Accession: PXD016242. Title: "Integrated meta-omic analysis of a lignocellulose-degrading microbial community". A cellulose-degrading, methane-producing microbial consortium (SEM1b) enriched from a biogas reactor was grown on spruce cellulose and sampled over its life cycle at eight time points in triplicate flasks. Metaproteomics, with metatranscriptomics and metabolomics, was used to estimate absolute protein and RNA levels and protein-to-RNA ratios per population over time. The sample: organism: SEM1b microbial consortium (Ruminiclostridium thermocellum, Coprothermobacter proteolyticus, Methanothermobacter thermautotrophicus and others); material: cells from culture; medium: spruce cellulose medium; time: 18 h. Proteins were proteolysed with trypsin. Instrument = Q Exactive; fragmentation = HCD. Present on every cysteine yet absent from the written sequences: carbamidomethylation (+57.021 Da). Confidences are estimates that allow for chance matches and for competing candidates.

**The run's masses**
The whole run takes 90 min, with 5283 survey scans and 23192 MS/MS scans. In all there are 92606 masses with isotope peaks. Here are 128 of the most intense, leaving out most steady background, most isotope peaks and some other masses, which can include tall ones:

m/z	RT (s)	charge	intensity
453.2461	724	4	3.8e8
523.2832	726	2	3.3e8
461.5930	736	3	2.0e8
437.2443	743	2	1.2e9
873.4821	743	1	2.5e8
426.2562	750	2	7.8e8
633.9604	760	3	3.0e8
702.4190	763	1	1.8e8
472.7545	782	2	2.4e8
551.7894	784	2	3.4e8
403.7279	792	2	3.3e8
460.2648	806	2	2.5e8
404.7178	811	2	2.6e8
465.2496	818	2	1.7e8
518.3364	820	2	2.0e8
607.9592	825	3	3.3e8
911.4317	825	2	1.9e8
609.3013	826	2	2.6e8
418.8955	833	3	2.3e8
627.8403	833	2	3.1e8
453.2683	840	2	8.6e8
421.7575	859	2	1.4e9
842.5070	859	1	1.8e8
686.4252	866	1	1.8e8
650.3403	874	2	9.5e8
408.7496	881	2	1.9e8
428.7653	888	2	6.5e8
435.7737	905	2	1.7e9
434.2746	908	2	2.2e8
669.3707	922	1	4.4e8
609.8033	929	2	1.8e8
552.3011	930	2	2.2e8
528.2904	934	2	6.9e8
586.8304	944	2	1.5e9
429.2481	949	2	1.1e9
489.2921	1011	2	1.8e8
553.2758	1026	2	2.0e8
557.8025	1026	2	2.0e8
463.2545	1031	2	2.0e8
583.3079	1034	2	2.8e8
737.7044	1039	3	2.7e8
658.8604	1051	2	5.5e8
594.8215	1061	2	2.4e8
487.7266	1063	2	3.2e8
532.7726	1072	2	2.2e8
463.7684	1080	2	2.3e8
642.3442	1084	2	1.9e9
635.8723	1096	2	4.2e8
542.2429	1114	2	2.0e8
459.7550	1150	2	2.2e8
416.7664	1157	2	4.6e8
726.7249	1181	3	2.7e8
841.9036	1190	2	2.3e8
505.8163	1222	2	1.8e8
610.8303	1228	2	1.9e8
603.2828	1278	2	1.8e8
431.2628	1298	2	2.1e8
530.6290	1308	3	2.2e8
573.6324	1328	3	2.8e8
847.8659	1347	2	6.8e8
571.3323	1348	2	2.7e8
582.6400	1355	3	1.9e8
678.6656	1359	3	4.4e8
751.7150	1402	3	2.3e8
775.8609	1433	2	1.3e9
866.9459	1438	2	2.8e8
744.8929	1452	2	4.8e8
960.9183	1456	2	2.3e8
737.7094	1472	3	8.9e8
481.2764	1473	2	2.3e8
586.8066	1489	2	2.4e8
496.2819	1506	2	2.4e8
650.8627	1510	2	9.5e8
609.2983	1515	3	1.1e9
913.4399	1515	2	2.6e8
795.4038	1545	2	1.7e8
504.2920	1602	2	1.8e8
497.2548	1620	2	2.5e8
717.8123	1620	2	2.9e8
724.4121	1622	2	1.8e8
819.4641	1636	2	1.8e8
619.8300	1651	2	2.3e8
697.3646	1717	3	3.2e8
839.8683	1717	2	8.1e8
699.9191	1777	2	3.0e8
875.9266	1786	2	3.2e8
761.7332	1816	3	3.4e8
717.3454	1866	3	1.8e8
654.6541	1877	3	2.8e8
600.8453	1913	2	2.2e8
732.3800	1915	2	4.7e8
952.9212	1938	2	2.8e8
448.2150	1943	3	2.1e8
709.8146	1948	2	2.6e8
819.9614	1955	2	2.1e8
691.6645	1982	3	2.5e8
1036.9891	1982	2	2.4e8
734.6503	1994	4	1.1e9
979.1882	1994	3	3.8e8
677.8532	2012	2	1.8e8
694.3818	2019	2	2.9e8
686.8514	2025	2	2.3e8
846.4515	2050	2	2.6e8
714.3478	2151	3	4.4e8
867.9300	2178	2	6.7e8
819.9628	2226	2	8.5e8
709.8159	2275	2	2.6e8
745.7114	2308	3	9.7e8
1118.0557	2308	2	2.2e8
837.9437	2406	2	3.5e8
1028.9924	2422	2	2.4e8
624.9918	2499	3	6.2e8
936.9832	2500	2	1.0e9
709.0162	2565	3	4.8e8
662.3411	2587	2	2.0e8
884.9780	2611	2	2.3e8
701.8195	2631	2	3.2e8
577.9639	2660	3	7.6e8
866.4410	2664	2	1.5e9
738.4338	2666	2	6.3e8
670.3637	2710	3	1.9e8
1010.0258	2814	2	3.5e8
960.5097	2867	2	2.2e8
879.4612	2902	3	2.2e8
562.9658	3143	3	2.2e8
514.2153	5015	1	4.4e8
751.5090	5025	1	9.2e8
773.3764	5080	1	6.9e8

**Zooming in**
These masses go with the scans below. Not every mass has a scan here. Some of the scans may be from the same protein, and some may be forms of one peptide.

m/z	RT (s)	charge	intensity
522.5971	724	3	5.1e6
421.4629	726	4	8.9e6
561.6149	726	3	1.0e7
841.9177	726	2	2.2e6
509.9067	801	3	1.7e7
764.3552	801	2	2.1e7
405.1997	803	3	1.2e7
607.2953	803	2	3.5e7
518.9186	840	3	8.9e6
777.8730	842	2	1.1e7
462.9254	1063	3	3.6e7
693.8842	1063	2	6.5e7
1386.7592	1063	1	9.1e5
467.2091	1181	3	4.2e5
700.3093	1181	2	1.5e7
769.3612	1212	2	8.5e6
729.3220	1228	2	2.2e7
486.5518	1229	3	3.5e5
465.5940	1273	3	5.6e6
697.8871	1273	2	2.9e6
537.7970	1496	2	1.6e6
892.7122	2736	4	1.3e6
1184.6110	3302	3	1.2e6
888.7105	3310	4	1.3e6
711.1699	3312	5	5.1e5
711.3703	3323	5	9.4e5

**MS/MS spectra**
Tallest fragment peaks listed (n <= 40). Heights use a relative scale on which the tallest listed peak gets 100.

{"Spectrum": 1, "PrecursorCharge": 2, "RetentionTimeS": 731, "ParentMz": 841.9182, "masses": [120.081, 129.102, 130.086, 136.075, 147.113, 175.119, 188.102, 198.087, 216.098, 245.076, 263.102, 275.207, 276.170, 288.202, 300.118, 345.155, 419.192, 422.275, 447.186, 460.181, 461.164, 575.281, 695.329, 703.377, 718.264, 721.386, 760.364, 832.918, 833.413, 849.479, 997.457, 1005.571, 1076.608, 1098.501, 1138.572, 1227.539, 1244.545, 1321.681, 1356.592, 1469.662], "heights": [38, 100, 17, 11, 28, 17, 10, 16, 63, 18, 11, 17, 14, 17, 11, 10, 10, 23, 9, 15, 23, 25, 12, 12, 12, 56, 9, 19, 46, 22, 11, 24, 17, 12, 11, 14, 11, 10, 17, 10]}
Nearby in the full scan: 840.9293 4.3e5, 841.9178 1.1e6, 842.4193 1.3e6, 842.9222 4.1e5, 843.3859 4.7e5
Putative IDs:
1) QSFDEAGVKPSDFKK [90%]
Peaks accounted for: 147.113 y1 | 275.207 y2 | 422.275 y3 | 721.386 y6 | 849.479 y7 | 1005.571 y9 | 1076.608 y10 | 216.098 b2 | 129.102 y1-H2O | 130.086 y1-NH3 | 703.377 y6-H2O | 198.087 b2-H2O | 345.155 b3-H2O | 460.181 b4-H2O | 461.164 b4-NH3 | 718.264 b7-NH3 | 1244.545 b12-NH3 | 188.102 a2 | 832.918 parent-H2O²⁺ | 833.413 parent-NH3²⁺ | 245.076 int DE | 263.102 int FD | 276.170 int FK | 300.118 int PSD | 447.186 int PSDF | 575.281 int PSDFK | 120.081 imm F

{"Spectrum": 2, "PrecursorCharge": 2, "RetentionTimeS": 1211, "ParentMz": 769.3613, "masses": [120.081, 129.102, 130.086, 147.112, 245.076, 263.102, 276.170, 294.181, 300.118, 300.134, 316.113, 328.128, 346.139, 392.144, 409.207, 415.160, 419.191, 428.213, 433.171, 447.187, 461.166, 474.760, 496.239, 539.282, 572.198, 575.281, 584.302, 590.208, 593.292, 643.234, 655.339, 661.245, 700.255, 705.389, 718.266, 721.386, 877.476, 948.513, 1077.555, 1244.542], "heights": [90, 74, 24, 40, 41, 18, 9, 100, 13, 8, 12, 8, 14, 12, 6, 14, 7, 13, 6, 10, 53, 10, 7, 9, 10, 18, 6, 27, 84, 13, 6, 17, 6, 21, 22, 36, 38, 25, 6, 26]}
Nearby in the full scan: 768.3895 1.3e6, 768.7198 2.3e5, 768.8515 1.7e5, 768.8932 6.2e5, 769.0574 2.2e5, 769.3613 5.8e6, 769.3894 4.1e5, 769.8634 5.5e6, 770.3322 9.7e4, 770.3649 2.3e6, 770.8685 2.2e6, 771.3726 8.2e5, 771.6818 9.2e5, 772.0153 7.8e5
Putative IDs:
1) [-17.0265]-QSFDEAGVKPSDFK [99%]
Peaks accounted for: 147.112 y1 | 294.181 y2 | 409.207 y3 | 496.239 y4 | 593.292 y5 | 721.386 y6 | 877.476 y8 | 948.513 y9 | 474.760 y9²⁺ | 1077.555 y10 | 539.282 y10²⁺ | 346.139 b3 | 461.166 b4 | 590.208 b5 | 661.245 b6 | 718.266 b7 | 1244.542 b12 | 129.102 y1-H2O | 130.086 y1-NH3 | 276.170 y2-H2O | 575.281 y5-H2O | 328.128 b3-H2O | 572.198 b5-H2O | 643.234 b6-H2O | 700.255 b7-H2O | 433.171 a4 | 245.076 int DE | 263.102 int FD | 300.118 int PSD | 316.113 int DEA | 392.144 int FDE | 428.213 int KPSD | 447.187 int PSDF | 120.081 imm F

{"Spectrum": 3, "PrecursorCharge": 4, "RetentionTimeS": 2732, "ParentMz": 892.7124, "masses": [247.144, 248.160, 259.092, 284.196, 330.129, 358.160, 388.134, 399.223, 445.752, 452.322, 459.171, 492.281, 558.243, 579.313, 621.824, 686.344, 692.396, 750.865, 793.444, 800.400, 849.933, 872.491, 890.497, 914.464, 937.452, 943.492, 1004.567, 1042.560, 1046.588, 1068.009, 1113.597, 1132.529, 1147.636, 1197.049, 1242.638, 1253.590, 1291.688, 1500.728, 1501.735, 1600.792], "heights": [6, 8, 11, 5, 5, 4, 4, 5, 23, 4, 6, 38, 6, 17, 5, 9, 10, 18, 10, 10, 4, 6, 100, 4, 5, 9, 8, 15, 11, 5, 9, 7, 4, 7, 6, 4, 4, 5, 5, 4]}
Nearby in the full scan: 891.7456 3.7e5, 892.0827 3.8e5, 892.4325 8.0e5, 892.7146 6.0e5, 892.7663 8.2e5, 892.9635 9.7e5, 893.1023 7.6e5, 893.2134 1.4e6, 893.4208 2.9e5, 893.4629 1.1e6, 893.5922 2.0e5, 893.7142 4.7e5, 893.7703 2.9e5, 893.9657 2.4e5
Putative IDs:
1) KPLLGDM[+15.9949]TAVAEEEVVFVSASSGSTGVPTLSPFTK [99%]
Peaks accounted for: 248.160 y2 | 492.281 y4 | 579.313 y5 | 692.396 y6 | 793.444 y7 | 890.497 y8 | 445.752 y8²⁺ | 1046.588 y10 | 1147.636 y11 | 1291.688 y13 | 452.322 b4 | 943.492 b9 | 1042.560 b10 | 1113.597 b11 | 1242.638 b12 | 621.824 b12²⁺ | 686.344 b13²⁺ | 1500.728 b14 | 750.865 b14²⁺ | 800.400 b15²⁺ | 849.933 b16²⁺ | 872.491 y8-H2O | 914.464 b17-H2O²⁺ | 247.144 int VF | 259.092 int EE | 284.196 int LLG | 330.129 int AEE | 358.160 int EEV | 388.134 int EEE | 399.223 int LLGD | 459.171 int AEEE | 1501.735 b14 13C

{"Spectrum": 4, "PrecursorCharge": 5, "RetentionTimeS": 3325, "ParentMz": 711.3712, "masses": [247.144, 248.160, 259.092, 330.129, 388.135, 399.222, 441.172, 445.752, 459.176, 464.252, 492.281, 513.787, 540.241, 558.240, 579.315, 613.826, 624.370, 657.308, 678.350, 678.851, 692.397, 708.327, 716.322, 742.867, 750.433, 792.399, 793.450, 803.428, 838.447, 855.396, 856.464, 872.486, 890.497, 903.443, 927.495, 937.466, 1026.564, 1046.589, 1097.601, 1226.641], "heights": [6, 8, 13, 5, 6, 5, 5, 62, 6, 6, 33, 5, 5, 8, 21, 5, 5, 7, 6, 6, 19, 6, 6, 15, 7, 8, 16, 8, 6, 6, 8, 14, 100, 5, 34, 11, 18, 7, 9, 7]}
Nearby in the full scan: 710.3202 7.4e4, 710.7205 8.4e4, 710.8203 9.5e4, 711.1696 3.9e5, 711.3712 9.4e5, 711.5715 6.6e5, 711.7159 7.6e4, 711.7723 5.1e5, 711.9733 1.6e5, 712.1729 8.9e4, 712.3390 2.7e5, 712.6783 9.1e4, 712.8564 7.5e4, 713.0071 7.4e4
Putative IDs:
1) KPLLGDMTAVAEEEVVFVSASSGSTGVPTLSPFTK with an M+1 precursor [90%]
Peaks accounted for: 248.160 y2 | 492.281 y4 | 579.315 y5 | 692.397 y6 | 793.450 y7 | 890.497 y8 | 445.752 y8²⁺ | 1046.589 y10 | 624.370 b6 | 856.464 b8 | 927.495 b9 | 464.252 b9²⁺ | 1026.564 b10 | 513.787 b10²⁺ | 1097.601 b11 | 1226.641 b12 | 613.826 b12²⁺ | 678.350 b13²⁺ | 742.867 b14²⁺ | 792.399 b15²⁺ | 872.486 y8-H2O | 838.447 b8-H2O | 247.144 int VF | 259.092 int EE | 330.129 int AEE | 388.135 int EEE | 399.222 int LLGD | 678.851 b13²⁺ 13C

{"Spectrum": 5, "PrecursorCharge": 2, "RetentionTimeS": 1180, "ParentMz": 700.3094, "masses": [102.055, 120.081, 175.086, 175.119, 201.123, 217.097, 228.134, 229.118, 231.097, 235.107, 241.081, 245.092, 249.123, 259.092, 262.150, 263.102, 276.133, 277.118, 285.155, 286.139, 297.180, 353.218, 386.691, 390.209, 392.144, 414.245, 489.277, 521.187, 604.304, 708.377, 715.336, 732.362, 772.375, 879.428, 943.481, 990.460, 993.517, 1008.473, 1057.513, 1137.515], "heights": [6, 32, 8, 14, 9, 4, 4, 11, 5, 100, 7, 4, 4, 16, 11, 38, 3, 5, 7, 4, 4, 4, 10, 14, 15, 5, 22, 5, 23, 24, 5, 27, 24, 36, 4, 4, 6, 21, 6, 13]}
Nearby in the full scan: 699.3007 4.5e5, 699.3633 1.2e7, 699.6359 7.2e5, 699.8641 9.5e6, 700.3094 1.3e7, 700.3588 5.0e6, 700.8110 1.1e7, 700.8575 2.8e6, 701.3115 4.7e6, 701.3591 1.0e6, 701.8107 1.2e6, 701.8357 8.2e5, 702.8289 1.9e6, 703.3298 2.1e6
Putative IDs:
1) DFEEFQDVQSR [99%]
Peaks accounted for: 175.119 y1 | 262.150 y2 | 390.209 y3 | 489.277 y4 | 604.304 y5 | 732.362 y6 | 879.428 y7 | 1008.473 y8 | 1137.515 y9 | 263.102 b2 | 392.144 b3 | 521.187 b4 | 715.336 y6-NH3 | 990.460 y8-H2O | 245.092 b2-H2O | 235.107 a2 | 228.134 int VQ | 231.097 int EE-CO | 241.081 int EE-H2O | 249.123 int FE-CO | 259.092 int EE | 276.133 int FQ | 277.118 int FE | 102.055 imm E | 120.081 imm F

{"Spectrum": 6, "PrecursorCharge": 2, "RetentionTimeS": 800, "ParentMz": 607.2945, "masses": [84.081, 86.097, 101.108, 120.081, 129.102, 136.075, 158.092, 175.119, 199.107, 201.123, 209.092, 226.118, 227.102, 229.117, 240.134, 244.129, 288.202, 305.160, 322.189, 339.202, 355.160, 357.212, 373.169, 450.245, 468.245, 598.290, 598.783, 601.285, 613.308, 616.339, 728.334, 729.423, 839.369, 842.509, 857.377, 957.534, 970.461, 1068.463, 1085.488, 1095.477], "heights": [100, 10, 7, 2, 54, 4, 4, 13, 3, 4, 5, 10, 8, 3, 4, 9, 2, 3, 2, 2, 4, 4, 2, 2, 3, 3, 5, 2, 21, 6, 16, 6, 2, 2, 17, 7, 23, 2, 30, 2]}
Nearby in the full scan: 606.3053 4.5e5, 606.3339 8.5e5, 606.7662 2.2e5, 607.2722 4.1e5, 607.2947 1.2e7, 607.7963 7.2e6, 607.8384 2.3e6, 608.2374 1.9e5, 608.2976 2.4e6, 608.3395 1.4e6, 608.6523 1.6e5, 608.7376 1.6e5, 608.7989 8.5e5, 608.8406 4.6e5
Putative IDs:
1) KDLEDYQFR [99%]
Peaks accounted for: 175.119 y1 | 322.189 y2 | 450.245 y3 | 613.308 y4 | 728.334 y5 | 857.377 y6 | 970.461 y7 | 1085.488 y8 | 244.129 b2 | 357.212 b3 | 601.285 b5 | 158.092 y1-NH3 | 305.160 y2-NH3 | 839.369 y6-H2O | 1068.463 y8-NH3 | 226.118 b2-H2O | 227.102 b2-NH3 | 339.202 b3-H2O | 468.245 b4-H2O | 101.108 a1 | 598.290 parent-H2O²⁺ | 598.783 parent-NH3²⁺ | 201.123 int DL-CO | 229.117 int DL | 84.081 imm K-NH3 | 86.097 imm L/I | 120.081 imm F | 136.075 imm Y

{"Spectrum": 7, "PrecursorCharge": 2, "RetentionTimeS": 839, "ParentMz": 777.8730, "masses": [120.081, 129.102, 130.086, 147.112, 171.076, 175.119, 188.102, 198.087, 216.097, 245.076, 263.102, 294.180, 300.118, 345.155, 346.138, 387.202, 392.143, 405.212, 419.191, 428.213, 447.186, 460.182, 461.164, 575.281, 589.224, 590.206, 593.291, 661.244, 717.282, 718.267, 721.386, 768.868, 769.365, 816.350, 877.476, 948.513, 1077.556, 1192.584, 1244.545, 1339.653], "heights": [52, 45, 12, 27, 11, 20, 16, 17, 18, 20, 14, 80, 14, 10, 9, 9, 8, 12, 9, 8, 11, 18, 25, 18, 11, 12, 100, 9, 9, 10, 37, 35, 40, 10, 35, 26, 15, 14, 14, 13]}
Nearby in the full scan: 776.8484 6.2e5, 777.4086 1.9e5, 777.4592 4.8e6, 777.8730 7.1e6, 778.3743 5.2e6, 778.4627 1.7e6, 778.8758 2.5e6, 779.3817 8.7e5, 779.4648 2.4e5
Against scan 2, the neutral mass is about 17.02 Da heavier. The peaks in common include that scan's y1, y2, y5, y6, y8, y9 and y10.
Putative IDs:
1) QSFDEAGVKPSDFK [99%]
Peaks accounted for: 147.112 y1 | 294.180 y2 | 593.291 y5 | 721.386 y6 | 877.476 y8 | 948.513 y9 | 1077.556 y10 | 1192.584 y11 | 1339.653 y12 | 216.097 b2 | 129.102 y1-H2O | 130.086 y1-NH3 | 575.281 y5-H2O | 198.087 b2-H2O | 345.155 b3-H2O | 346.138 b3-NH3 | 460.182 b4-H2O | 461.164 b4-NH3 | 589.224 b5-H2O | 590.206 b5-NH3 | 661.244 b6-NH3 | 717.282 b7-H2O | 718.267 b7-NH3 | 816.350 b8-H2O | 1244.545 b12-NH3 | 188.102 a2 | 768.868 parent-H2O²⁺ | 769.365 parent-NH3²⁺ | 245.076 int DE | 263.102 int FD | 300.118 int PSD | 392.143 int FDE | 428.213 int KPSD | 447.186 int PSDF | 120.081 imm F

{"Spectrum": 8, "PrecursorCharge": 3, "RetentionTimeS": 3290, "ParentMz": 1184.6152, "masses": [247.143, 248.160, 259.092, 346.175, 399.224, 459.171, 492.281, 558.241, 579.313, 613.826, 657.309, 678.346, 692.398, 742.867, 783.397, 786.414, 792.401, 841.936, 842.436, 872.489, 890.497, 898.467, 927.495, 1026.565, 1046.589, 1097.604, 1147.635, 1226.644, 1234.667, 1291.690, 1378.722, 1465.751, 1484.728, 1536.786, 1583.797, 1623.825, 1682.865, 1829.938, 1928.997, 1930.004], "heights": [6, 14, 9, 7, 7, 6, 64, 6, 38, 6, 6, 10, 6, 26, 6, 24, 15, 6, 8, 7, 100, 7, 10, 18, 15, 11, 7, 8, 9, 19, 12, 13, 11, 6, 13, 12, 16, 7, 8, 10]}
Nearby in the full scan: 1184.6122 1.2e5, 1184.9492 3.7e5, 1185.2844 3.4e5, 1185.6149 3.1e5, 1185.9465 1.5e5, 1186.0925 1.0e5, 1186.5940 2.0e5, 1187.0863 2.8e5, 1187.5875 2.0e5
Compared with scan 3, this peptide measures about 16.00 Da lighter. Recurring here: that scan's y2, y4, y5, y6, y8, y10, y11 and y13. Shifted by that mass, divided by the ion's charge: that scan's b9 to 927.495, b10 to 1026.565, b11 to 1097.604, b12 to 1226.644, b12²⁺ to 613.826.
Putative IDs:
1) KPLLGDMTAVAEEEVVFVSASSGSTGVPTLSPFTK [99%]
Peaks accounted for: 248.160 y2 | 492.281 y4 | 579.313 y5 | 692.398 y6 | 890.497 y8 | 1046.589 y10 | 1147.635 y11 | 1234.667 y12 | 1291.690 y13 | 1378.722 y14 | 1465.751 y15 | 1536.786 y16 | 1623.825 y17 | 927.495 b9 | 1026.565 b10 | 1097.604 b11 | 1226.644 b12 | 613.826 b12²⁺ | 678.346 b13²⁺ | 1484.728 b14 | 742.867 b14²⁺ | 1583.797 b15 | 792.401 b15²⁺ | 1682.865 b16 | 841.936 b16²⁺ | 1829.938 b17 | 1928.997 b18 | 872.489 y8-H2O | 783.397 b15-H2O²⁺ | 247.143 int VF | 259.092 int EE | 346.175 int PFT | 399.224 int LLGD | 459.171 int AEEE | 842.436 b16²⁺ 13C | 1930.004 b18 13C

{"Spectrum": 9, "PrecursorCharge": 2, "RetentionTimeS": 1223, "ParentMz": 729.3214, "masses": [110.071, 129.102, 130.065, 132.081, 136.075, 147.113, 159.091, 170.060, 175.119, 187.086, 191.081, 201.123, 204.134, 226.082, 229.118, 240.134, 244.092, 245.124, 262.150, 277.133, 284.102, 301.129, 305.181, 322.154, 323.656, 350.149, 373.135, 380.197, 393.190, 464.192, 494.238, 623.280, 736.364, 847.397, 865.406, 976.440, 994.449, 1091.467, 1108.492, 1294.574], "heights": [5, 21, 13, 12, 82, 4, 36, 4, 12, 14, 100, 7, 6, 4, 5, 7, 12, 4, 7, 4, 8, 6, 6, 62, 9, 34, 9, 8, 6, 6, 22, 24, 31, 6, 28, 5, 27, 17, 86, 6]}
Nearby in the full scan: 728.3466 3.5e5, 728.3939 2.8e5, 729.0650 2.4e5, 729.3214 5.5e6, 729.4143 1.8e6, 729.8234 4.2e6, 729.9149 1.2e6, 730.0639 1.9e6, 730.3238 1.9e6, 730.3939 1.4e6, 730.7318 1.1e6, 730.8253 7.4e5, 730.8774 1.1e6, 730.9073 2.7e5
Putative IDs:
1) YWNEEIETMSR [99%]
Peaks accounted for: 175.119 y1 | 262.150 y2 | 393.190 y3 | 494.238 y4 | 623.280 y5 | 736.364 y6 | 865.406 y7 | 994.449 y8 | 1108.492 y9 | 1294.574 y10 | 350.149 b2 | 464.192 b3 | 245.124 y2-NH3 | 847.397 y7-H2O | 976.440 y8-H2O | 1091.467 y9-NH3 | 322.154 a2 | 226.082 int NE-H2O | 244.092 int NE | 301.129 int WN | 373.135 int NEE | 136.075 imm Y | 159.091 imm W

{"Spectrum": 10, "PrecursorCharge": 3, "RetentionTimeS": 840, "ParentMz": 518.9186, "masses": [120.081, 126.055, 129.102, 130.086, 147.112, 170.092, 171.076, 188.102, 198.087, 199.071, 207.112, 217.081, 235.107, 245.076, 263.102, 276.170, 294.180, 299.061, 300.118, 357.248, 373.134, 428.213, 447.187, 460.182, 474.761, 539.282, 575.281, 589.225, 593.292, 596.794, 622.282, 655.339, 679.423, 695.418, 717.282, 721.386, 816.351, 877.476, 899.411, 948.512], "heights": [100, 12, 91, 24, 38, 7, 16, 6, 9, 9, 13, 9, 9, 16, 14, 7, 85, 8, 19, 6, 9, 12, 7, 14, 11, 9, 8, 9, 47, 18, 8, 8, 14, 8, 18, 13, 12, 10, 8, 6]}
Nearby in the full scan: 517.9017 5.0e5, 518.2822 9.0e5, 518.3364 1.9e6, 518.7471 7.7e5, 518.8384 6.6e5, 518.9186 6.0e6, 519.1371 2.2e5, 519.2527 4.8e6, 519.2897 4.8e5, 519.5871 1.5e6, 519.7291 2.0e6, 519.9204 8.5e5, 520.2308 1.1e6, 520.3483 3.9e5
The same neutral mass as scan 7, at another charge and at about the same time. The peaks in common include scan 7's y1, y2, y5, y6, y8 and y9.
Putative IDs:
1) QSFDEAGVKPSDFK [99%]
Peaks accounted for: 147.112 y1 | 294.180 y2 | 593.292 y5 | 721.386 y6 | 877.476 y8 | 948.512 y9 | 474.761 y9²⁺ | 539.282 y10²⁺ | 596.794 y11²⁺ | 129.102 y1-H2O | 130.086 y1-NH3 | 276.170 y2-H2O | 575.281 y5-H2O | 198.087 b2-H2O | 199.071 b2-NH3 | 460.182 b4-H2O | 589.225 b5-H2O | 717.282 b7-H2O | 816.351 b8-H2O | 622.282 b12-H2O²⁺ | 188.102 a2 | 207.112 int SF-CO | 217.081 int DE-CO | 235.107 int SF | 245.076 int DE | 263.102 int FD | 300.118 int PSD | 373.134 int DEAG | 428.213 int KPSD | 447.187 int PSDF | 120.081 imm F

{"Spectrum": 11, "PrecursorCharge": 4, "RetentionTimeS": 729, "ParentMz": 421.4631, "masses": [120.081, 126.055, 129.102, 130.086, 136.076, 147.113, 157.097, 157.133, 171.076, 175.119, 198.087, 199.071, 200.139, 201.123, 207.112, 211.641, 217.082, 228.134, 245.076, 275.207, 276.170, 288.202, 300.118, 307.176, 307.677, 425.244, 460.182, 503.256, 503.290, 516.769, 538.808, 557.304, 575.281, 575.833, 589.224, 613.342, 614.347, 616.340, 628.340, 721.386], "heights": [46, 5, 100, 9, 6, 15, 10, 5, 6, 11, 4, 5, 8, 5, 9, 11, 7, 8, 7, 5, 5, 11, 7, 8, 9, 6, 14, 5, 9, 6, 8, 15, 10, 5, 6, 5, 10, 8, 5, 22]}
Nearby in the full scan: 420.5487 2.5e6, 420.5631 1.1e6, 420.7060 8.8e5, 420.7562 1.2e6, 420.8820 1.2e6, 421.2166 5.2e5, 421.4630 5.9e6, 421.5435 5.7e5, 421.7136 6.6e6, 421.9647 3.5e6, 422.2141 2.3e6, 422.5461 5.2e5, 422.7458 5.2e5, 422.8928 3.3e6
The same neutral mass as scan 1, in a different charge state and at about the same time. The peaks in common include that scan's y1, y2 and y6.
Putative IDs:
1) QSFDEAGVKPSDFKK [99%]
Peaks accounted for: 147.113 y1 | 275.207 y2 | 211.641 y3²⁺ | 721.386 y6 | 425.244 y7²⁺ | 503.290 y9²⁺ | 538.808 y10²⁺ | 129.102 y1-H2O | 130.086 y1-NH3 | 198.087 b2-H2O | 199.071 b2-NH3 | 460.182 b4-H2O | 589.224 b5-H2O | 228.134 int AGV | 300.118 int PSD | 575.281 int PSDFK | 120.081 imm F

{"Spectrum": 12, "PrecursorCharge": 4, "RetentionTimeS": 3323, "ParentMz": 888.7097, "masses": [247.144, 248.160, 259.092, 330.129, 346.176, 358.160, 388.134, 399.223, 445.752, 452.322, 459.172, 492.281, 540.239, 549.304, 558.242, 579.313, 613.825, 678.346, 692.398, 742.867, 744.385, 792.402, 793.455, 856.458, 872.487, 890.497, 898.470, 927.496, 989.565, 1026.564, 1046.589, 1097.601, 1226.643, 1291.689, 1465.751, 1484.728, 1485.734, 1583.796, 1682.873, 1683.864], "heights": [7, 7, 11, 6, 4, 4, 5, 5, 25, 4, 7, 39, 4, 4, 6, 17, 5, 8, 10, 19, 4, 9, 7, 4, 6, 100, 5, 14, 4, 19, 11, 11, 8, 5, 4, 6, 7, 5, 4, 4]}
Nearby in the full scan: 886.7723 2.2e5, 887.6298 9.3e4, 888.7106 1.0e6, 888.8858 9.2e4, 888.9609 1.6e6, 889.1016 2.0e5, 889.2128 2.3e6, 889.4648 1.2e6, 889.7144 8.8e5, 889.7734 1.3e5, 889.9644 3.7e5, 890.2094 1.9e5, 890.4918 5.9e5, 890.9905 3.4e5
Same neutral mass as scan 8, at another charge. The peaks in common include scan 8's y2, y4, y5, y6, y8, y10, y13 and y15.
Putative IDs:
1) KPLLGDMTAVAEEEVVFVSASSGSTGVPTLSPFTK [99%]
Peaks accounted for: 248.160 y2 | 492.281 y4 | 579.313 y5 | 692.398 y6 | 890.497 y8 | 445.752 y8²⁺ | 989.565 y9 | 1046.589 y10 | 1291.689 y13 | 1465.751 y15 | 452.322 b4 | 856.458 b8 | 927.496 b9 | 1026.564 b10 | 1097.601 b11 | 549.304 b11²⁺ | 1226.643 b12 | 613.825 b12²⁺ | 678.346 b13²⁺ | 1484.728 b14 | 742.867 b14²⁺ | 1583.796 b15 | 792.402 b15²⁺ | 1682.873 b16 | 872.487 y8-H2O | 247.144 int VF | 259.092 int EE | 330.129 int AEE | 346.176 int PFT | 358.160 int EEV | 388.134 int EEE | 399.223 int LLGD | 459.172 int AEEE | 1485.734 b14 13C | 1683.864 b16 13C

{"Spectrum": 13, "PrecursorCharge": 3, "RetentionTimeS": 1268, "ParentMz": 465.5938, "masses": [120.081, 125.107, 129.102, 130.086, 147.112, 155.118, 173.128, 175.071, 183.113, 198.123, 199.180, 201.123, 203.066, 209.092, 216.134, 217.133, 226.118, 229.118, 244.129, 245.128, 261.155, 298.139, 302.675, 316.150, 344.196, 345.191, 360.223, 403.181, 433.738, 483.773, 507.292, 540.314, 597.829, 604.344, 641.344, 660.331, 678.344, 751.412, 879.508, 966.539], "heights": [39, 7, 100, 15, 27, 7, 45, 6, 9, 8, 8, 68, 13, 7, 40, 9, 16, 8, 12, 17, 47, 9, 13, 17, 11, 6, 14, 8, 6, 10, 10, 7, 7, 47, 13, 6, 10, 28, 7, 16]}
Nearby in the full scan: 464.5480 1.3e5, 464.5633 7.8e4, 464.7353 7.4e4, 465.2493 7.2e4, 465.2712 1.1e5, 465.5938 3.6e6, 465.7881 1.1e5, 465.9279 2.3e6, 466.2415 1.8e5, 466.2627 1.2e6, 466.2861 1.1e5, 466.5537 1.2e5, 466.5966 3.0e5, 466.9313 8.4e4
Putative IDs:
1) LSDISKFPFVNK [99%]
Peaks accounted for: 147.112 y1 | 261.155 y2 | 360.223 y3 | 507.292 y4 | 604.344 y5 | 302.675 y5²⁺ | 751.412 y6 | 879.508 y7 | 966.539 y8 | 483.773 y8²⁺ | 540.314 y9²⁺ | 597.829 y10²⁺ | 641.344 y11²⁺ | 201.123 b2 | 316.150 b3 | 129.102 y1-H2O | 130.086 y1-NH3 | 244.129 y2-NH3 | 183.113 b2-H2O | 298.139 b3-H2O | 173.128 a2 | 175.071 int SD-CO | 198.123 int SK-H2O | 203.066 int SD | 216.134 int SK | 217.133 int FP-CO | 229.118 int DI | 245.128 int FP | 344.196 int PFV | 403.181 int SDIS | 120.081 imm F

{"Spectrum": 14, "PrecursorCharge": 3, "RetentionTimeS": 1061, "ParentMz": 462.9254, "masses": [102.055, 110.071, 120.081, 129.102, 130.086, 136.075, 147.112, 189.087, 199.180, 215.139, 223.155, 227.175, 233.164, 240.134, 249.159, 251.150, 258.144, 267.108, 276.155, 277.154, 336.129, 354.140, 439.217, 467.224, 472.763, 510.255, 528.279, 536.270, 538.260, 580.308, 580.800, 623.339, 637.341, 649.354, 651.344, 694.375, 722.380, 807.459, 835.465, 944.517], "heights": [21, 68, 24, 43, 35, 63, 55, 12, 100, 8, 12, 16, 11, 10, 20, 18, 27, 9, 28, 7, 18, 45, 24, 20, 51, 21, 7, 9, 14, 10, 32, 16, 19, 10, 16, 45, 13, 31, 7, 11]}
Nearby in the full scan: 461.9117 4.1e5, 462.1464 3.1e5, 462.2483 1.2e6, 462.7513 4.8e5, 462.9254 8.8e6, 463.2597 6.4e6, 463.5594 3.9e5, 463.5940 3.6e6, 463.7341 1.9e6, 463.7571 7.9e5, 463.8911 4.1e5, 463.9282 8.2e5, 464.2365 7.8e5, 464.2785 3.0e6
Putative IDs:
1) LLSEHLALAYEK [99%]
Peaks accounted for: 147.112 y1 | 276.155 y2 | 439.217 y3 | 510.255 y4 | 623.339 y5 | 694.375 y6 | 807.459 y7 | 944.517 y8 | 472.763 y8²⁺ | 580.800 y10²⁺ | 637.341 y11²⁺ | 227.175 b2 | 580.308 b5 | 129.102 y1-H2O | 130.086 y1-NH3 | 258.144 y2-H2O | 528.279 y9-H2O²⁺ | 199.180 a2 | 223.155 int HL-CO | 251.150 int HL | 267.108 int EH | 336.129 int SEH-H2O | 354.140 int SEH | 467.224 int LSEH | 102.055 imm E | 110.071 imm H | 136.075 imm Y

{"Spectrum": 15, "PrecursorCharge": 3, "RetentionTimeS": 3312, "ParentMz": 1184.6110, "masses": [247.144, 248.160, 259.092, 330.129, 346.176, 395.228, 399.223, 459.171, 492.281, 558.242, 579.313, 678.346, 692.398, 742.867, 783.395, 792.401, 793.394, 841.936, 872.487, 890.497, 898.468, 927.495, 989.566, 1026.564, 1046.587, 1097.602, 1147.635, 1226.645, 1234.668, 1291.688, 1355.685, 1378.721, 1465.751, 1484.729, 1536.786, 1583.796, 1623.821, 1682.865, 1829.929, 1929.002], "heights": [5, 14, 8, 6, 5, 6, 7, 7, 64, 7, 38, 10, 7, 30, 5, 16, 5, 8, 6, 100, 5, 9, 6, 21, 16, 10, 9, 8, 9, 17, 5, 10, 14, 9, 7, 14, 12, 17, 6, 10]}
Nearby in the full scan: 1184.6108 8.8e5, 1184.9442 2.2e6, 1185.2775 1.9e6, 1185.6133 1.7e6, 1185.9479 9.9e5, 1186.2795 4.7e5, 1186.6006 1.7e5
Same neutral mass as scan 12, at another charge and at about the same time. Recurring here: that scan's y4, y5, y6, y8, y9, y10, y13 and y15.
Putative IDs:
1) KPLLGDMTAVAEEEVVFVSASSGSTGVPTLSPFTK [99%]
Peaks accounted for: 248.160 y2 | 395.228 y3 | 492.281 y4 | 579.313 y5 | 692.398 y6 | 890.497 y8 | 989.566 y9 | 1046.587 y10 | 1147.635 y11 | 1234.668 y12 | 1291.688 y13 | 1378.721 y14 | 1465.751 y15 | 1536.786 y16 | 1623.821 y17 | 927.495 b9 | 1026.564 b10 | 1097.602 b11 | 1226.645 b12 | 1355.685 b13 | 678.346 b13²⁺ | 1484.729 b14 | 742.867 b14²⁺ | 1583.796 b15 | 792.401 b15²⁺ | 1682.865 b16 | 841.936 b16²⁺ | 1829.929 b17 | 1929.002 b18 | 872.487 y8-H2O | 783.395 b15-H2O²⁺ | 247.144 int VF | 259.092 int EE | 330.129 int AEE | 346.176 int PFT | 399.223 int LLGD | 459.171 int AEEE

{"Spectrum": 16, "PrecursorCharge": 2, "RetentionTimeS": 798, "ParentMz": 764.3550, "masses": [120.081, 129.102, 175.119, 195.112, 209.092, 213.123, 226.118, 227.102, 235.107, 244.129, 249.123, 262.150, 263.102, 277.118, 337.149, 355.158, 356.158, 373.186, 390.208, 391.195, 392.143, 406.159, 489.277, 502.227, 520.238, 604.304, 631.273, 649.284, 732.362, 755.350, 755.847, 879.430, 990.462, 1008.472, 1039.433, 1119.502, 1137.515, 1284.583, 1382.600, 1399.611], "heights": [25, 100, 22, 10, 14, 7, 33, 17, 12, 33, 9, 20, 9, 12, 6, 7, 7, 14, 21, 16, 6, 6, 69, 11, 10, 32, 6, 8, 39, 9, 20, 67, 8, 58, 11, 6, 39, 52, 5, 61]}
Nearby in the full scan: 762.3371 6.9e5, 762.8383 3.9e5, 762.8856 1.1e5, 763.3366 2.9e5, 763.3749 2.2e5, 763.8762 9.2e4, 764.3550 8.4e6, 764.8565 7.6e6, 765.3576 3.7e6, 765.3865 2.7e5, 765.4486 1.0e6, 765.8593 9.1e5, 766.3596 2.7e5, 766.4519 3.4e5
Relative to scan 5, this peptide measures about 128.09 Da heavier. Shared peaks include scan 5's y2, y3, y4, y5, y6, y7, y8 and y9. Moved by the same mass: that scan's b2 to 391.195 (b3 here), b3 to 520.238 (b4 here), b4 to 649.284 (b5 here).
Putative IDs:
1) KDFEEFQDVQSR [99%]
Peaks accounted for: 175.119 y1 | 262.150 y2 | 390.208 y3 | 489.277 y4 | 604.304 y5 | 732.362 y6 | 879.430 y7 | 1008.472 y8 | 1137.515 y9 | 1284.583 y10 | 1399.611 y11 | 244.129 b2 | 391.195 b3 | 520.238 b4 | 649.284 b5 | 1039.433 b8 | 990.462 y8-H2O | 1119.502 y9-H2O | 226.118 b2-H2O | 227.102 b2-NH3 | 373.186 b3-H2O | 502.227 b4-H2O | 631.273 b5-H2O | 755.350 parent-H2O²⁺ | 755.847 parent-NH3²⁺ | 235.107 int DF-CO | 249.123 int FE-CO | 263.102 int DF | 277.118 int FE | 392.143 int DFE | 406.159 int FEE | 120.081 imm F

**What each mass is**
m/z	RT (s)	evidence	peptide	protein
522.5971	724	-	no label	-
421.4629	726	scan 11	QSFDEAGVKPSDFKK	Phenylacetate--CoA ligase (A3DJ62)
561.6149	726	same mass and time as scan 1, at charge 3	QSFDEAGVKPSDFKK	Phenylacetate--CoA ligase (A3DJ62)
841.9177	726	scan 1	QSFDEAGVKPSDFKK	Phenylacetate--CoA ligase (A3DJ62)
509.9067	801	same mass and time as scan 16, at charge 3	KDFEEFQDVQSR	Phenylacetate--CoA ligase (A3DJ62)
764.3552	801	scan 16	KDFEEFQDVQSR	Phenylacetate--CoA ligase (A3DJ62)
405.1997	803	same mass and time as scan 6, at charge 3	KDLEDYQFR	Phenylacetate--CoA ligase (A3DJ62)
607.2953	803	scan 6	KDLEDYQFR	Phenylacetate--CoA ligase (A3DJ62)
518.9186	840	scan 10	QSFDEAGVKPSDFK	Phenylacetate--CoA ligase (A3DJ62)
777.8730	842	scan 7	QSFDEAGVKPSDFK	Phenylacetate--CoA ligase (A3DJ62)
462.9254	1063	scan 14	LLSEHLALAYEK	Phenylacetate--CoA ligase (A3DJ62)
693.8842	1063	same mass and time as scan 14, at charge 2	LLSEHLALAYEK	Phenylacetate--CoA ligase (A3DJ62)
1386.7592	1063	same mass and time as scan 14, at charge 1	LLSEHLALAYEK	Phenylacetate--CoA ligase (A3DJ62)
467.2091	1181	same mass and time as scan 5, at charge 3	DFEEFQDVQSR	Phenylacetate--CoA ligase (A3DJ62)
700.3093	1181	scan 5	DFEEFQDVQSR	Phenylacetate--CoA ligase (A3DJ62)
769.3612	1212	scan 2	[-17.0265]-QSFDEAGVKPSDFK	Phenylacetate--CoA ligase (A3DJ62)
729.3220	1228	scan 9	YWNEEIETMSR	Phenylacetate--CoA ligase (A3DJ62)
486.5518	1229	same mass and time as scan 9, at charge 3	YWNEEIETMSR	Phenylacetate--CoA ligase (A3DJ62)
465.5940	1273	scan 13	LSDISKFPFVNK	Phenylacetate--CoA ligase (A3DJ62)
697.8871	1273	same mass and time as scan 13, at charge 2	LSDISKFPFVNK	Phenylacetate--CoA ligase (A3DJ62)
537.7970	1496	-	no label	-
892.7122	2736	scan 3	KPLLGDM[+15.9949]TAVAEEEVVFVSASSGSTGVPTLSPFTK	Phenylacetate--CoA ligase (A3DJ62)
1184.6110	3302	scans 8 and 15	KPLLGDMTAVAEEEVVFVSASSGSTGVPTLSPFTK	Phenylacetate--CoA ligase (A3DJ62)
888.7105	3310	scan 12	KPLLGDMTAVAEEEVVFVSASSGSTGVPTLSPFTK	Phenylacetate--CoA ligase (A3DJ62)
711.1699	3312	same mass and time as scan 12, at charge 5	KPLLGDMTAVAEEEVVFVSASSGSTGVPTLSPFTK	Phenylacetate--CoA ligase (A3DJ62)
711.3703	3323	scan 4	KPLLGDMTAVAEEEVVFVSASSGSTGVPTLSPFTK with an M+1 precursor	Phenylacetate--CoA ligase (A3DJ62)

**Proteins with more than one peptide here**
- Scans 1, 2, 3, 4, 5, 6, 7, 8, 9, 10, 11, 12, 13, 14, 15 and 16: 9 peptides of Phenylacetate--CoA ligase (Cthe_2792, A3DJ62, Acetivibrio thermocellus). These scans cover residues 6-37, 43-69 and 79-125 of its 440 residues.